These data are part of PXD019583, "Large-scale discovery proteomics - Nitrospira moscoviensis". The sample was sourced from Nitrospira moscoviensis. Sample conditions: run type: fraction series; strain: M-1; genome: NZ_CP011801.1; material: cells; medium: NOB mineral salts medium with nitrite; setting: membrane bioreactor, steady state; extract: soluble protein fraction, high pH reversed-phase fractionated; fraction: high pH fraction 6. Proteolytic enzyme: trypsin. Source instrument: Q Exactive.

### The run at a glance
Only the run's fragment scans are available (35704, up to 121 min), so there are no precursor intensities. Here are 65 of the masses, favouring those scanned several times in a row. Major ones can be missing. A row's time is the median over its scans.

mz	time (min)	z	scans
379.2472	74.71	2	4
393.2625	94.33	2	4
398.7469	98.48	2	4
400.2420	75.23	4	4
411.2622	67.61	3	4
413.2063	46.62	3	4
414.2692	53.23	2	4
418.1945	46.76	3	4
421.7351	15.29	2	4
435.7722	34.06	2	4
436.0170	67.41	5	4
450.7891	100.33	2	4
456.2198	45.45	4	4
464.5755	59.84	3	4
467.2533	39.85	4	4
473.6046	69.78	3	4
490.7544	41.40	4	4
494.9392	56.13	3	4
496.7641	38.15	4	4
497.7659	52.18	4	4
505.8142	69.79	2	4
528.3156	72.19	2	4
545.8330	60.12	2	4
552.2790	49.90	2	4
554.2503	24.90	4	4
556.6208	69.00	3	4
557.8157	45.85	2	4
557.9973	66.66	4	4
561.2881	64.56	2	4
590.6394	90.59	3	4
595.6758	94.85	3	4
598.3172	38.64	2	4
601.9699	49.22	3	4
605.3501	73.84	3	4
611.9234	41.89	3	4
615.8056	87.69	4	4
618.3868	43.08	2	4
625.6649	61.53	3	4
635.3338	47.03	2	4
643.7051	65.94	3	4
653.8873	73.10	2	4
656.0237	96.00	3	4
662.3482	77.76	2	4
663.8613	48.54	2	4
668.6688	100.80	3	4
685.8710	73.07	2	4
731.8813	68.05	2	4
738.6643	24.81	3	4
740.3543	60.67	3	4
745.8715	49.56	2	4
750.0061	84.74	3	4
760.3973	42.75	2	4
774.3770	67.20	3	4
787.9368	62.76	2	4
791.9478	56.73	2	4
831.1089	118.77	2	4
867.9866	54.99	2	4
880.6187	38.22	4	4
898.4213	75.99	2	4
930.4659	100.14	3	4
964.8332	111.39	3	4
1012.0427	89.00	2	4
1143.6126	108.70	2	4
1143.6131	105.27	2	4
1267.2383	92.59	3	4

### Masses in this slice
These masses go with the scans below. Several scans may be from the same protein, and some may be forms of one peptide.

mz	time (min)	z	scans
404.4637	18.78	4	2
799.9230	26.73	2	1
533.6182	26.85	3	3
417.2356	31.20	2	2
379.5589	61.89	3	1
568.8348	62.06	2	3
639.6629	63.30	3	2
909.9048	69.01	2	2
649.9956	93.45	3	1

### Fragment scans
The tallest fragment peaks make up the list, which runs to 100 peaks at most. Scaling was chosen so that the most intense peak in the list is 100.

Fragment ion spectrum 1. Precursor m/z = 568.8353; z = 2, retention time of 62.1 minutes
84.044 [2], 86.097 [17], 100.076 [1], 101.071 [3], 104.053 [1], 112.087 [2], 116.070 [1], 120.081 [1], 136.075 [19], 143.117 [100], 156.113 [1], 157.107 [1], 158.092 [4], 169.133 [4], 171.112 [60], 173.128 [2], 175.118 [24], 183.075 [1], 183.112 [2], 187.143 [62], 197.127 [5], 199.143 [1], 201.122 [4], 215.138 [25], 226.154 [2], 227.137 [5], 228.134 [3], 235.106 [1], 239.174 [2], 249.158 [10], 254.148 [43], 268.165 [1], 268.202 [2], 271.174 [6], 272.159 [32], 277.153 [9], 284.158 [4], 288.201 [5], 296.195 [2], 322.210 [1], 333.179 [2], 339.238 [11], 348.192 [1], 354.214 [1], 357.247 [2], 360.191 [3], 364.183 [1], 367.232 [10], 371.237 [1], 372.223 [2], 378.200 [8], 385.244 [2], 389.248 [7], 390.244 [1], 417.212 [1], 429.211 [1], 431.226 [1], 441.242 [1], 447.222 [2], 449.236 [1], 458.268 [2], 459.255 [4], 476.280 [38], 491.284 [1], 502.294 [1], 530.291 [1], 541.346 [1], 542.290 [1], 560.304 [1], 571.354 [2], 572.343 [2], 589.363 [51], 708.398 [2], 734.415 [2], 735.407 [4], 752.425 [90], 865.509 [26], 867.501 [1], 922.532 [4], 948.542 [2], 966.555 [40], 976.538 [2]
Sequence: AVTLYLSTLR
Chance of being right: 99%
Source protein: Putative dihem cytochrome c (NITMOv2_0741, A0A0K2G990)
Peaks accounted for:
m/z 143.117: a2
m/z 752.425: y6
m/z 187.143: int. TL-CO
m/z 171.112: b2
m/z 589.363: y5
m/z 254.148: b3-H2O
m/z 966.555: y8
m/z 476.280: y4
m/z 272.159: b3
m/z 865.509: y7
m/z 215.138: int. TL
m/z 175.118: y1
m/z 136.075: immonium Y
m/z 86.097: immonium L/I
m/z 367.232: b4-H2O
m/z 249.158: int. LY-CO
m/z 277.153: int. LY
m/z 378.200: int. TLY
m/z 389.248: y3
m/z 271.174: y2-NH3
m/z 197.127: int. TL-H2O
m/z 288.201: y2
m/z 201.122: int. VT
m/z 459.255: y4-NH3
m/z 158.092: y1-NH3
m/z 360.191: int. TLY-H2O
m/z 734.415: y6-H2O
m/z 372.223: y3-NH3
m/z 183.112: int. VT-H2O
m/z 385.244: b4
m/z 571.354: y5-H2O
m/z 948.542: y8-H2O
m/z 357.247: a4
m/z 112.087: immonium R-NH3
m/z 173.128: int. VT-CO
m/z 458.268: y4-H2O
m/z 491.284: int. TLYL
m/z 157.107: y1-H2O
m/z 364.183: int. YLS
m/z 371.237: y3-H2O
m/z 530.291: b5-H2O

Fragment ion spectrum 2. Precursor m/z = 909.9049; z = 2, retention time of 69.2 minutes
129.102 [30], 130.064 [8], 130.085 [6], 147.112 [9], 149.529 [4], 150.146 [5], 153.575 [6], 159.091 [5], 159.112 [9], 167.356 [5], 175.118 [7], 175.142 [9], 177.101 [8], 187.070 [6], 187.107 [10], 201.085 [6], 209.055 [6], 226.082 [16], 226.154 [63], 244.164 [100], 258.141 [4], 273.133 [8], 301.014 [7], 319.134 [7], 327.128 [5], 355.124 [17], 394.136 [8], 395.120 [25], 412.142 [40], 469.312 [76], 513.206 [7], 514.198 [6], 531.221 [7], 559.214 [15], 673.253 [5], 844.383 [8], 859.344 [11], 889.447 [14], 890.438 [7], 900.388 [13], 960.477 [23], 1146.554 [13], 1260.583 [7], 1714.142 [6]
Sequence: [Gln->pyro-Glu]-QNEGFNWASMSDPKPK
Chance of being right: 99%
Source protein: Putative dihem cytochrome c (NITMOv2_0741, A0A0K2G990)
Peaks accounted for:
m/z 244.164: y2
m/z 469.312: y4
m/z 226.154: y2-H2O
m/z 412.142: b4
m/z 129.102: y1-H2O
m/z 395.120: b4-NH3
m/z 960.477: y9
m/z 355.124: b3
m/z 226.082: b2
m/z 559.214: b5
m/z 889.447: y8
m/z 1146.554: y10
m/z 859.344: b7
m/z 147.112: y1
m/z 394.136: b4-H2O
m/z 1260.583: y11
m/z 531.221: a5
m/z 130.085: y1-NH3
m/z 187.070: int. EG
m/z 209.055: b2-NH3
m/z 673.253: b6
m/z 327.128: a3
m/z 159.091: immonium W

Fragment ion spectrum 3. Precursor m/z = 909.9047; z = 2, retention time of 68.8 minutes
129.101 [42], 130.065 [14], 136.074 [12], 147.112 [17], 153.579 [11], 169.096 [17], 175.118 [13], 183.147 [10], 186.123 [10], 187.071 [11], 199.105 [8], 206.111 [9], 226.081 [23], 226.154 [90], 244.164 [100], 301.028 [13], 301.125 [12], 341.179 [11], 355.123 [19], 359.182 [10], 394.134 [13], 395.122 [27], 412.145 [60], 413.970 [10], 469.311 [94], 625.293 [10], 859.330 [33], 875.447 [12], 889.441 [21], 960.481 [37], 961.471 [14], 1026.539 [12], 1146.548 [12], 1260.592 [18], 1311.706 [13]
Same precursor as scan 2 and at about the same time. The peaks in common include that scan's b7, y1, y2, y4, y8, y9, y10 and y11.
Sequence: [Gln->pyro-Glu]-QNEGFNWASMSDPKPK
Chance of being right: 99%
Source protein: Putative dihem cytochrome c (NITMOv2_0741, A0A0K2G990)
Peaks accounted for:
m/z 244.164: y2
m/z 469.311: y4
m/z 226.154: y2-H2O
m/z 412.145: b4
m/z 129.101: y1-H2O
m/z 960.481: y9
m/z 859.330: b7
m/z 395.122: b4-NH3
m/z 226.081: b2
m/z 889.441: y8
m/z 355.123: b3
m/z 1260.592: y11
m/z 147.112: y1
m/z 394.134: b4-H2O
m/z 1146.548: y10
m/z 301.125: int. NW
m/z 341.179: int. DPK
m/z 187.071: int. EG

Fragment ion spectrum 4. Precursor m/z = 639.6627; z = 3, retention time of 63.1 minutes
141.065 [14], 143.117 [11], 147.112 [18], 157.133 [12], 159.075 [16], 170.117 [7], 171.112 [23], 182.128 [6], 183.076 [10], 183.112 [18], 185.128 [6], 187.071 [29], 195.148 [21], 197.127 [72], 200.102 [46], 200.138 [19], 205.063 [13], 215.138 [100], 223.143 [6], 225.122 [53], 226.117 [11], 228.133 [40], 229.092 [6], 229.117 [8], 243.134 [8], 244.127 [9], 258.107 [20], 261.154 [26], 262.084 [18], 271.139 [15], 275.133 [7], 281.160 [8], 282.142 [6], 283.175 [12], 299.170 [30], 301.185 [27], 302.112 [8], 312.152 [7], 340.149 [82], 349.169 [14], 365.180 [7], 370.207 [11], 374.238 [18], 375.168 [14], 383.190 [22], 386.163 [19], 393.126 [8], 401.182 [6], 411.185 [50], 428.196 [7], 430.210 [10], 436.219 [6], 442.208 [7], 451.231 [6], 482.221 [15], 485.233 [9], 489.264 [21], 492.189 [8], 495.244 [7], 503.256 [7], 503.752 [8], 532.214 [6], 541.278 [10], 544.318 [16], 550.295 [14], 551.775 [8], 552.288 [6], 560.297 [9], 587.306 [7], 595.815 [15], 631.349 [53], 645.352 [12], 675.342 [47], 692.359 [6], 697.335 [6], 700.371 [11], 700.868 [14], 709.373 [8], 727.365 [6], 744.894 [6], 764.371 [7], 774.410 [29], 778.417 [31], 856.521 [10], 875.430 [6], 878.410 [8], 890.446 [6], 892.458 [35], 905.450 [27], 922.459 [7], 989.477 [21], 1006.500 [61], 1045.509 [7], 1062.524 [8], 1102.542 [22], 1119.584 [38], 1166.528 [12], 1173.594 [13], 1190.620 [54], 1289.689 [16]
Sequence: ELDAAQVALNNFSSRPGK
Chance of being right: 99%
Source protein: Putative dihem cytochrome c (NITMOv2_0741, A0A0K2G990)
Peaks accounted for:
m/z 215.138: a2
m/z 340.149: b3-H2O
m/z 1006.500: y9
m/z 1190.620: y11
m/z 631.349: y6
m/z 225.122: b2-H2O
m/z 411.185: b4-H2O
m/z 200.102: int. AQ
m/z 228.133: int. QV
m/z 1119.584: y10
m/z 892.458: y8
m/z 778.417: y7
m/z 299.170: int. AQV
m/z 187.071: int. DA
m/z 301.185: y3
m/z 171.112: int. VA
m/z 989.477: y9-NH3
m/z 258.107: int. DAA
m/z 200.138: int. QV-CO
m/z 386.163: int. DAAQ
m/z 147.112: y1
m/z 1289.689: y12
m/z 159.075: int. DA-CO
m/z 544.318: y5
m/z 482.221: b5-H2O
m/z 595.815: y11++
m/z 271.139: int. AAQ
m/z 700.868: y13-NH3++
m/z 1173.594: y11-NH3
m/z 645.352: y12++
m/z 157.133: int. AL-CO
m/z 283.175: y3-H2O
m/z 700.371: y13-H2O++
m/z 370.207: int. AAQV
m/z 143.117: int. VA-CO
m/z 560.297: y10++
m/z 243.134: b2
m/z 229.117: int. LD
m/z 709.373: y13++
m/z 503.752: y9++
m/z 495.244: y9-NH3++
m/z 587.306: y11-NH3++
m/z 229.092: int. NN
m/z 744.894: y14++
m/z 727.365: b7
m/z 185.128: int. AL
m/z 875.430: y8-NH3
Another precursor seems to contribute: HEAIVM[Oxidation]QAVSATGQLMSK, charge 3, m/z 639.66; its peaks: y3 365.180, b4 451.231, b5 550.295, y9 922.459

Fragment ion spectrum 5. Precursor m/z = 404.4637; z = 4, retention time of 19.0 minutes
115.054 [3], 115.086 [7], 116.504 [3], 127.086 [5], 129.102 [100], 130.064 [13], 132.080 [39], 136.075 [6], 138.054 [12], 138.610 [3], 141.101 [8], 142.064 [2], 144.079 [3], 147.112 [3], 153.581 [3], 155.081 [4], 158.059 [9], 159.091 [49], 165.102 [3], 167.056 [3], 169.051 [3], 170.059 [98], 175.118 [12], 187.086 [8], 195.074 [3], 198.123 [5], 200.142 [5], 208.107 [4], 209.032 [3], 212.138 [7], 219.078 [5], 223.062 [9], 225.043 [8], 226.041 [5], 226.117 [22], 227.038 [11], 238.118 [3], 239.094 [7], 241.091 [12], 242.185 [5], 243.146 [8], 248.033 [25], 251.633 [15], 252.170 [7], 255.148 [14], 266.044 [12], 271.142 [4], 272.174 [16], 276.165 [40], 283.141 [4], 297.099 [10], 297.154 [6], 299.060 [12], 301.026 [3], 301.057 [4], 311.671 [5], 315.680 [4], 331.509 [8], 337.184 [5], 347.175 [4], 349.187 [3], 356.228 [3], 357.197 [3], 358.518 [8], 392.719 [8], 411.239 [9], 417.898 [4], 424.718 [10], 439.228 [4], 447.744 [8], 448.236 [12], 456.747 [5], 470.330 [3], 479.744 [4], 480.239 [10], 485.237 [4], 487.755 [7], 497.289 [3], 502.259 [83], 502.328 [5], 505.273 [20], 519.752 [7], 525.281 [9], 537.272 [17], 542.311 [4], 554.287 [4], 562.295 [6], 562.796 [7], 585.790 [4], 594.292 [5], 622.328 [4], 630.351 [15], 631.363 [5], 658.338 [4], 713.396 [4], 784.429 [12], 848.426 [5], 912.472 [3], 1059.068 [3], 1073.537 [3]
Sequence: WIKNPQAM[Oxidation]KPETR
Chance of being right: 99%
Source protein: Putative dihem cytochrome c (NITMOv2_0741, A0A0K2G990)
Peaks accounted for:
m/z 502.259: y4
m/z 159.091: immonium W
m/z 276.165: y2
m/z 505.273: y9-CH4SO++
m/z 537.272: y9++
m/z 272.174: a2
m/z 251.633: y4++
m/z 630.351: y5
m/z 784.429: y7-CH4SO
m/z 175.118: y1
m/z 424.718: y7++
m/z 525.281: b4-NH3
m/z 411.239: b3-NH3
m/z 392.719: y7-CH4SO++
m/z 358.518: y9+++
m/z 562.796: y10-CH4SO++ iso1
m/z 297.154: int. PQA
m/z 562.295: y10-CH4SO++
m/z 311.671: b5-NH3++
m/z 594.292: y10++
m/z 848.426: y7
m/z 439.228: y11+++
m/z 485.237: y4-NH3
m/z 658.338: y11++
m/z 315.680: y5++
m/z 622.328: b5-NH3
m/z 479.744: y8-H2O++
m/z 542.311: b4
m/z 347.175: int. AM[Oxidation]K
m/z 1073.537: y9
m/z 356.228: int. IKN

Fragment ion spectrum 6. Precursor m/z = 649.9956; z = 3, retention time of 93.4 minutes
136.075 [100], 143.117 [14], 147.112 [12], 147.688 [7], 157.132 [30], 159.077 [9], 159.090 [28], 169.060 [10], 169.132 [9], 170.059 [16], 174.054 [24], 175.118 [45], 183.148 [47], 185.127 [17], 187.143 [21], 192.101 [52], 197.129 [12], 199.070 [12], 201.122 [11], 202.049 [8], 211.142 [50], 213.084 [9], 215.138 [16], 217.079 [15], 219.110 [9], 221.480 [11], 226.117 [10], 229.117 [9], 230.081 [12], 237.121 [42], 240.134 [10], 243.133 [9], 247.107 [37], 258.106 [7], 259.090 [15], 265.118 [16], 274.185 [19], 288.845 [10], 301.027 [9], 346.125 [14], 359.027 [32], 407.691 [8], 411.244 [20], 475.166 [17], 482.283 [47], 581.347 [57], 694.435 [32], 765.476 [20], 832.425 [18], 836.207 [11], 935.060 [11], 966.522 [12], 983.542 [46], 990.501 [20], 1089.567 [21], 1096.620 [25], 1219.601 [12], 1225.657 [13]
Sequence: YTLSEEEIW[Dioxidation]AIVAHVR
Chance of being right: 90%
Source protein: Putative dihem cytochrome c (NITMOv2_0741, A0A0K2G990)
Peaks accounted for:
m/z 136.075: immonium Y
m/z 581.347: y5
m/z 482.283: y4
m/z 983.542: y8
m/z 175.118: y1
m/z 237.121: a2
m/z 247.107: b2-H2O
m/z 694.435: y6
m/z 157.132: int. AI-CO
m/z 159.090: immonium W
m/z 1096.620: y9
m/z 187.143: int. TL-CO
m/z 411.244: y3
m/z 765.476: y7
m/z 274.185: y2
m/z 475.166: int. SEEE
m/z 185.127: int. AI
m/z 215.138: int. TL
m/z 265.118: b2
m/z 259.090: int. EE
m/z 217.079: int. SE
m/z 346.125: int. SEE
m/z 1225.657: y10
m/z 966.522: y8-NH3
m/z 199.070: int. SE-H2O
m/z 197.129: int. TL-H2O
m/z 201.122: int. LS
m/z 243.133: int. EI

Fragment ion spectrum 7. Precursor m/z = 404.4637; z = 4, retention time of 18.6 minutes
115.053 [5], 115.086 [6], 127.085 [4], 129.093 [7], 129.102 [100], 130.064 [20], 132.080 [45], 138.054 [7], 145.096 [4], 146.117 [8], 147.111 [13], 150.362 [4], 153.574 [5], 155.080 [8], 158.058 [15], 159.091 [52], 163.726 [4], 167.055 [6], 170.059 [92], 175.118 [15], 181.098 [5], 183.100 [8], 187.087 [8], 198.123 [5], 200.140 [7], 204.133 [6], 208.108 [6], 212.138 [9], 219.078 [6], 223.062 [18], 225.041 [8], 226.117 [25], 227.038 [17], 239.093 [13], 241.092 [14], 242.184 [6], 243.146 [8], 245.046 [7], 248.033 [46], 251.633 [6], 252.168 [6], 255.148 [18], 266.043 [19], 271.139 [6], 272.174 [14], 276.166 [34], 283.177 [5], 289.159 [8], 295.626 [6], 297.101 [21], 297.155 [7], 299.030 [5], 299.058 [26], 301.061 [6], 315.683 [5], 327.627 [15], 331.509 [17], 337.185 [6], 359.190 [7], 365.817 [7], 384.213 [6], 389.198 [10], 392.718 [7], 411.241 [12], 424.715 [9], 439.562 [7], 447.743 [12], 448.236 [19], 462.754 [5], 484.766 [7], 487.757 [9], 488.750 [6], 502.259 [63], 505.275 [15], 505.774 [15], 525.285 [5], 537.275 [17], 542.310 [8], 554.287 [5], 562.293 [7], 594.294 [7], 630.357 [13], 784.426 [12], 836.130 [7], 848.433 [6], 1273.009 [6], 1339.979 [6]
The same precursor as scan 5 and at about the same time. Shared peaks include that scan's y4, y4++, y5, y5++, y7, y7++, y9++ and y10++.
Sequence: WIKNPQAM[Oxidation]KPETR
Chance of being right: 99%
Source protein: Putative dihem cytochrome c (NITMOv2_0741, A0A0K2G990)
Peaks accounted for:
m/z 502.259: y4
m/z 159.091: immonium W
m/z 276.166: y2
m/z 537.275: y9++
m/z 505.774: y9-CH4SO++ iso1
m/z 505.275: y9-CH4SO++
m/z 175.118: y1
m/z 272.174: a2
m/z 630.357: y5
m/z 411.241: b3-NH3
m/z 784.426: y7-CH4SO
m/z 389.198: y6++
m/z 424.715: y7++
m/z 542.310: b4
m/z 392.718: y7-CH4SO++
m/z 562.293: y10-CH4SO++
m/z 297.155: int. PQA
m/z 594.294: y10++
m/z 251.633: y4++
m/z 848.433: y7
m/z 384.213: b6++
m/z 488.750: y8++
m/z 525.285: b4-NH3
m/z 315.683: y5++

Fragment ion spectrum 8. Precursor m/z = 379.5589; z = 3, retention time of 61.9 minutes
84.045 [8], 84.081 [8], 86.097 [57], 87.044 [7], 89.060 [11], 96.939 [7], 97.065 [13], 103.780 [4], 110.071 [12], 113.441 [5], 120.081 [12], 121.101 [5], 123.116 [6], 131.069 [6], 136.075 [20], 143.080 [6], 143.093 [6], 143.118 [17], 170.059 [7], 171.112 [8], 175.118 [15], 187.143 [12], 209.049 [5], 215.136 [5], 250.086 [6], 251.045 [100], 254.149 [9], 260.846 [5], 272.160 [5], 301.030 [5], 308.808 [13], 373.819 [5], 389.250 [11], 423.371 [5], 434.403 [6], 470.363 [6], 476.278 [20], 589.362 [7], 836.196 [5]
Same neutral mass as scan 1, at another charge and at about the same time. Recurring here: scan 1's b2, b3, y1, y3, y4 and y5.
Sequence: AVTLYLSTLR
Chance of being right: 99%
Source protein: Putative dihem cytochrome c (NITMOv2_0741, A0A0K2G990)
Peaks accounted for:
m/z 86.097: immonium L/I
m/z 476.278: y4
m/z 136.075: immonium Y
m/z 143.118: a2
m/z 175.118: y1
m/z 389.250: y3
m/z 254.149: b3-H2O
m/z 171.112: b2
m/z 589.362: y5
m/z 272.160: b3

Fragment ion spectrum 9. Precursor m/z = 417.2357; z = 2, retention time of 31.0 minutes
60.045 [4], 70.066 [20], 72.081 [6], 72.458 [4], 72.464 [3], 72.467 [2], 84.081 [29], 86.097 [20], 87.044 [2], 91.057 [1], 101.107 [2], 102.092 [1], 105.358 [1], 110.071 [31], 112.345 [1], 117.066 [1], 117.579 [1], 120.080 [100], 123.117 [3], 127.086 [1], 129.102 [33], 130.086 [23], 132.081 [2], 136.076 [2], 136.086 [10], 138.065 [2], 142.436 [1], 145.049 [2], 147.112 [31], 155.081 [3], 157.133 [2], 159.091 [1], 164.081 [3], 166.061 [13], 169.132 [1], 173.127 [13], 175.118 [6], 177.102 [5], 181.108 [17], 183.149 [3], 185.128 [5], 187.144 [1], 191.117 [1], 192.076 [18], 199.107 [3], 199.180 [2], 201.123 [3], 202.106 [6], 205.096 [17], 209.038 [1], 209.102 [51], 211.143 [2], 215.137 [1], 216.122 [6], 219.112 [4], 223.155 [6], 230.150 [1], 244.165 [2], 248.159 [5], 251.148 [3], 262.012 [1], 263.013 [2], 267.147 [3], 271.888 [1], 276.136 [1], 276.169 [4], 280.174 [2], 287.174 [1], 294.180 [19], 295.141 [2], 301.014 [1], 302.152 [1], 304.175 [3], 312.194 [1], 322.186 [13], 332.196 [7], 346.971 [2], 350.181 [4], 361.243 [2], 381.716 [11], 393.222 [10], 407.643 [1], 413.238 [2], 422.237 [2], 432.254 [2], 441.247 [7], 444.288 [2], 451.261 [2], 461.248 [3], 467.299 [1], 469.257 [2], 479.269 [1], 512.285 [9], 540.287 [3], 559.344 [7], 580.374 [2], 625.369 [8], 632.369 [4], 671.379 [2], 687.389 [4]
Sequence: AHIAFFK
Chance of being right: 99%
Source protein: Uncharacterized protein (NITMOv2_1130, A0A0K2G9B3)
Peaks accounted for:
m/z 120.080: immonium F
m/z 209.102: b2
m/z 129.102: y1-H2O
m/z 110.071: immonium H
m/z 147.112: y1
m/z 84.081: immonium K-NH3
m/z 130.086: y1-NH3
m/z 86.097: immonium L/I
m/z 294.180: y2
m/z 181.108: a2
m/z 322.186: b3
m/z 381.716: y6++
m/z 393.222: b4
m/z 512.285: y4
m/z 625.369: y5
m/z 332.196: int. IAF
m/z 441.247: y3
m/z 223.155: int. HI-CO
m/z 185.128: int. IA
m/z 219.112: int. AF
m/z 276.169: y2-H2O
m/z 304.175: b3-H2O
m/z 251.148: int. HI
m/z 267.147: int. FF-CO
m/z 540.287: b5
m/z 469.257: int. HIAF
m/z 157.133: int. IA-CO
m/z 101.107: immonium K
m/z 295.141: int. FF
m/z 191.117: int. AF-CO

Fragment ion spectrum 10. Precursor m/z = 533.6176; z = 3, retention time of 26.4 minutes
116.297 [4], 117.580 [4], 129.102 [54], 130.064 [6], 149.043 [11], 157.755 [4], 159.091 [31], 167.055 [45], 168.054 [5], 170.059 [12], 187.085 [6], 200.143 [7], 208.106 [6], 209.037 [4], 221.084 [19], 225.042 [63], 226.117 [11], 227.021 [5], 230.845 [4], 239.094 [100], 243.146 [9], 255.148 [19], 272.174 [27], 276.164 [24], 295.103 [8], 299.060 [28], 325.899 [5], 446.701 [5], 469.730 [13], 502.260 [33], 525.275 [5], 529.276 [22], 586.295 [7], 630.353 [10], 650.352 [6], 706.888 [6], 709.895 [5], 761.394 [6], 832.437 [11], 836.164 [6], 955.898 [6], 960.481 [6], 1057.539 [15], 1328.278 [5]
Compared with scan 5, this peptide measures about 15.99 Da lighter. Shared peaks include that scan's y2, y4 and y5. Moved by the same mass, divided by the ion's charge: scan 5's y7 to 832.437, y9 to 1057.539, y9++ to 529.276, y10++ to 586.295, y11++ to 650.352.
Sequence: WIKNPQAMKPETR
Chance of being right: 99%
Source protein: Putative dihem cytochrome c (NITMOv2_0741, A0A0K2G990)
Peaks accounted for:
m/z 502.260: y4
m/z 159.091: immonium W
m/z 272.174: a2
m/z 276.164: y2
m/z 529.276: y9++
m/z 1057.539: y9
m/z 832.437: y7
m/z 630.353: y5
m/z 586.295: y10++
m/z 650.352: y11++
m/z 761.394: y6
m/z 706.888: y12++
m/z 960.481: y8
m/z 525.275: b4-NH3

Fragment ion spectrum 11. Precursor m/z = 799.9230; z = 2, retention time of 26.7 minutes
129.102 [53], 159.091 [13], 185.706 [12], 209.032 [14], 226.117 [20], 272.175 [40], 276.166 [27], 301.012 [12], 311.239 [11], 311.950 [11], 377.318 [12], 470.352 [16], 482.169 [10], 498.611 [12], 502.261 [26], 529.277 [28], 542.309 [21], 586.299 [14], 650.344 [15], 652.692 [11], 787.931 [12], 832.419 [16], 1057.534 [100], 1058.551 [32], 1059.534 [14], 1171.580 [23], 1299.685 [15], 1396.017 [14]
Same neutral mass as scan 10, at another charge and at about the same time. Shared peaks include scan 10's y2, y4, y9, y9++, y10++ and y11++.
Sequence: WIKNPQAMKPETR
Chance of being right: 99%
Source protein: Putative dihem cytochrome c (NITMOv2_0741, A0A0K2G990)
Peaks accounted for:
m/z 1057.534: y9
m/z 272.175: a2
m/z 529.277: y9++
m/z 276.166: y2
m/z 502.261: y4
m/z 1171.580: y10
m/z 542.309: b4
m/z 226.117: int. PQ
m/z 650.344: y11++
m/z 1299.685: y11
m/z 586.299: y10++
m/z 159.091: immonium W

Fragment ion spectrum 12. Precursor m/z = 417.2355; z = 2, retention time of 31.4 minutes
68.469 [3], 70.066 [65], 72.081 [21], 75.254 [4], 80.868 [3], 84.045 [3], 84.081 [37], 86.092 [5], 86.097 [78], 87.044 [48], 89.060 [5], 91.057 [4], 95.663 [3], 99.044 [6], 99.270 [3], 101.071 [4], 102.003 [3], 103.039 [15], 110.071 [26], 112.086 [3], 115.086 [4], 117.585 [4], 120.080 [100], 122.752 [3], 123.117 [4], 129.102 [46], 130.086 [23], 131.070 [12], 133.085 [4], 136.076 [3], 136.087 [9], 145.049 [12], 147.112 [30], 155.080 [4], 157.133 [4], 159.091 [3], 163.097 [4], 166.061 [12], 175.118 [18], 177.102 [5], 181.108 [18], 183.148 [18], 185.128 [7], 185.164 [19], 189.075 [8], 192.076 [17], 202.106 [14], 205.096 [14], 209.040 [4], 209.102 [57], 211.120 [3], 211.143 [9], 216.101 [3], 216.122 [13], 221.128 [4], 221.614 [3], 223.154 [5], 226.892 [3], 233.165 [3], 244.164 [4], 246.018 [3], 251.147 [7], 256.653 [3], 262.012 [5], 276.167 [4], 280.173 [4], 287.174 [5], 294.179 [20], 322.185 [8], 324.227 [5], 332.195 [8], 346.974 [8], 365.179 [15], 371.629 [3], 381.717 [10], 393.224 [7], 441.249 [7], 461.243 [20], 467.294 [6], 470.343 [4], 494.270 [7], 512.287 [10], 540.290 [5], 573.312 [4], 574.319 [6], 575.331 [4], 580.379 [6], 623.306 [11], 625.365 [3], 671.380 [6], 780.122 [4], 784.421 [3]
The same precursor as scan 9 and at about the same time. Shared peaks include scan 9's b4, b5, y1, y2, y3, y4, y5 and y6++.
Sequence: AHIAFFK
Chance of being right: 99%
Source protein: Uncharacterized protein (NITMOv2_1130, A0A0K2G9B3)
Peaks accounted for:
m/z 120.080: immonium F
m/z 86.097: immonium L/I
m/z 209.102: b2
m/z 129.102: y1-H2O
m/z 84.081: immonium K-NH3
m/z 147.112: y1
m/z 110.071: immonium H
m/z 130.086: y1-NH3
m/z 294.179: y2
m/z 181.108: a2
m/z 381.717: y6++
m/z 512.287: y4
m/z 322.185: b3
m/z 332.195: int. IAF
m/z 393.224: b4
m/z 441.249: y3
m/z 540.290: b5
m/z 276.167: y2-H2O
m/z 625.365: y5

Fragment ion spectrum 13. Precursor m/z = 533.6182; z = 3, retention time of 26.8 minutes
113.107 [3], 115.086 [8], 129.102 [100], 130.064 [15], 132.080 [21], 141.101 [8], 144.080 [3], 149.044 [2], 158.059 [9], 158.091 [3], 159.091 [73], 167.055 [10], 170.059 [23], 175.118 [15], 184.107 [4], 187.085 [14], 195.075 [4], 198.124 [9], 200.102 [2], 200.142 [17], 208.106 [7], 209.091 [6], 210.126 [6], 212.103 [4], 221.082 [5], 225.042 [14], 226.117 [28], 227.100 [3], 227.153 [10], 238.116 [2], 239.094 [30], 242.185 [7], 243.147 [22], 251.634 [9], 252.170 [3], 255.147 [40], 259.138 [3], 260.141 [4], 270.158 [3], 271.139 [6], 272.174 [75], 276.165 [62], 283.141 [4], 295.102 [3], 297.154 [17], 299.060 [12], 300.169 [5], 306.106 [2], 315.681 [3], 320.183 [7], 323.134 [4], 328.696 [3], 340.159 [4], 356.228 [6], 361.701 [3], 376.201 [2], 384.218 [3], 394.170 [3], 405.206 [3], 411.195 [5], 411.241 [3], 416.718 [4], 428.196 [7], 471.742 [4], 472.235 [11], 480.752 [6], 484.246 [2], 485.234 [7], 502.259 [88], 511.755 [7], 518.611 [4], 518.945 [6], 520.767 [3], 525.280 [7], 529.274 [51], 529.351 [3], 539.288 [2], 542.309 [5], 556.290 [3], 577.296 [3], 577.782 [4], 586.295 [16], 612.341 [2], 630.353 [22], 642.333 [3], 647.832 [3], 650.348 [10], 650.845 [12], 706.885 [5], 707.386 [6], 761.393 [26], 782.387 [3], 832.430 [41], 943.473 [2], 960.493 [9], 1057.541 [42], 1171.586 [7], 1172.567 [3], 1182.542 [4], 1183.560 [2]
The same neutral mass as scan 11, in a different charge state and at about the same time. The peaks in common include that scan's b4, y2, y4, y9, y9++, y10, y10++ and y11++.
Sequence: WIKNPQAMKPETR
Chance of being right: 99%
Source protein: Putative dihem cytochrome c (NITMOv2_0741, A0A0K2G990)
Peaks accounted for:
m/z 502.259: y4
m/z 272.174: a2
m/z 159.091: immonium W
m/z 276.165: y2
m/z 529.274: y9++
m/z 1057.541: y9
m/z 832.430: y7
m/z 226.117: int. PQ
m/z 761.393: y6
m/z 630.353: y5
m/z 297.154: int. PQA
m/z 586.295: y10++
m/z 175.118: y1
m/z 650.845: y11++ iso1
m/z 472.235: y8-NH3++
m/z 650.348: y11++
m/z 198.124: int. PQ-CO
m/z 251.634: y4++
m/z 960.493: y8
m/z 485.234: y4-NH3
m/z 525.280: b4-NH3
m/z 242.185: int. IK
m/z 320.183: b5++
m/z 1171.586: y10
m/z 428.196: int. PQAM
m/z 209.091: int. PE-H2O
m/z 356.228: int. IKN
m/z 480.752: y8++
m/z 707.386: y12++ iso1
m/z 300.169: b2
m/z 706.885: y12++
m/z 411.195: int. NPQA
m/z 542.309: b4
m/z 471.742: y8-H2O++
m/z 260.141: int. MK
m/z 340.159: int. NPQ
m/z 577.782: y10-NH3++
m/z 184.107: int. NP-CO
m/z 212.103: int. NP
m/z 416.718: y7++
m/z 315.681: y5++
m/z 556.290: int. PQAMK
m/z 405.206: y3
m/z 227.100: int. PE
m/z 158.091: y1-NH3
m/z 259.138: y2-NH3
m/z 411.241: b3-NH3
m/z 484.246: y4-H2O
m/z 200.102: int. QA
m/z 612.341: y5-H2O

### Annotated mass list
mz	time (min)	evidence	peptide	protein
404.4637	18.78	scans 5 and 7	WIKNPQAM[Oxidation]KPETR	Putative dihem cytochrome c (A0A0K2G990)
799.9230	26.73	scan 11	WIKNPQAMKPETR	Putative dihem cytochrome c (A0A0K2G990)
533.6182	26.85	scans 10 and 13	WIKNPQAMKPETR	Putative dihem cytochrome c (A0A0K2G990)
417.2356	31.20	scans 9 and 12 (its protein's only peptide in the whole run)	AHIAFFK	Uncharacterized protein (A0A0K2G9B3) (rests on one peptide)
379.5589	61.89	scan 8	AVTLYLSTLR	Putative dihem cytochrome c (A0A0K2G990)
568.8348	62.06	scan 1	AVTLYLSTLR	Putative dihem cytochrome c (A0A0K2G990)
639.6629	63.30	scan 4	ELDAAQVALNNFSSRPGK	Putative dihem cytochrome c (A0A0K2G990)
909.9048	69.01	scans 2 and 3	[Gln->pyro-Glu]-QNEGFNWASMSDPKPK	Putative dihem cytochrome c (A0A0K2G990)
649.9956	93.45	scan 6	YTLSEEEIW[Dioxidation]AIVAHVR	Putative dihem cytochrome c (A0A0K2G990)

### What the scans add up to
- Scans 1, 2, 3, 4, 5, 6, 7, 8, 10, 11 and 13: 5 peptides of Putative dihem cytochrome c (NITMOv2_0741, A0A0K2G990). These scans cover residues 52-67, 116-131, 203-220, 285-297 and 310-319 of its 333 residues.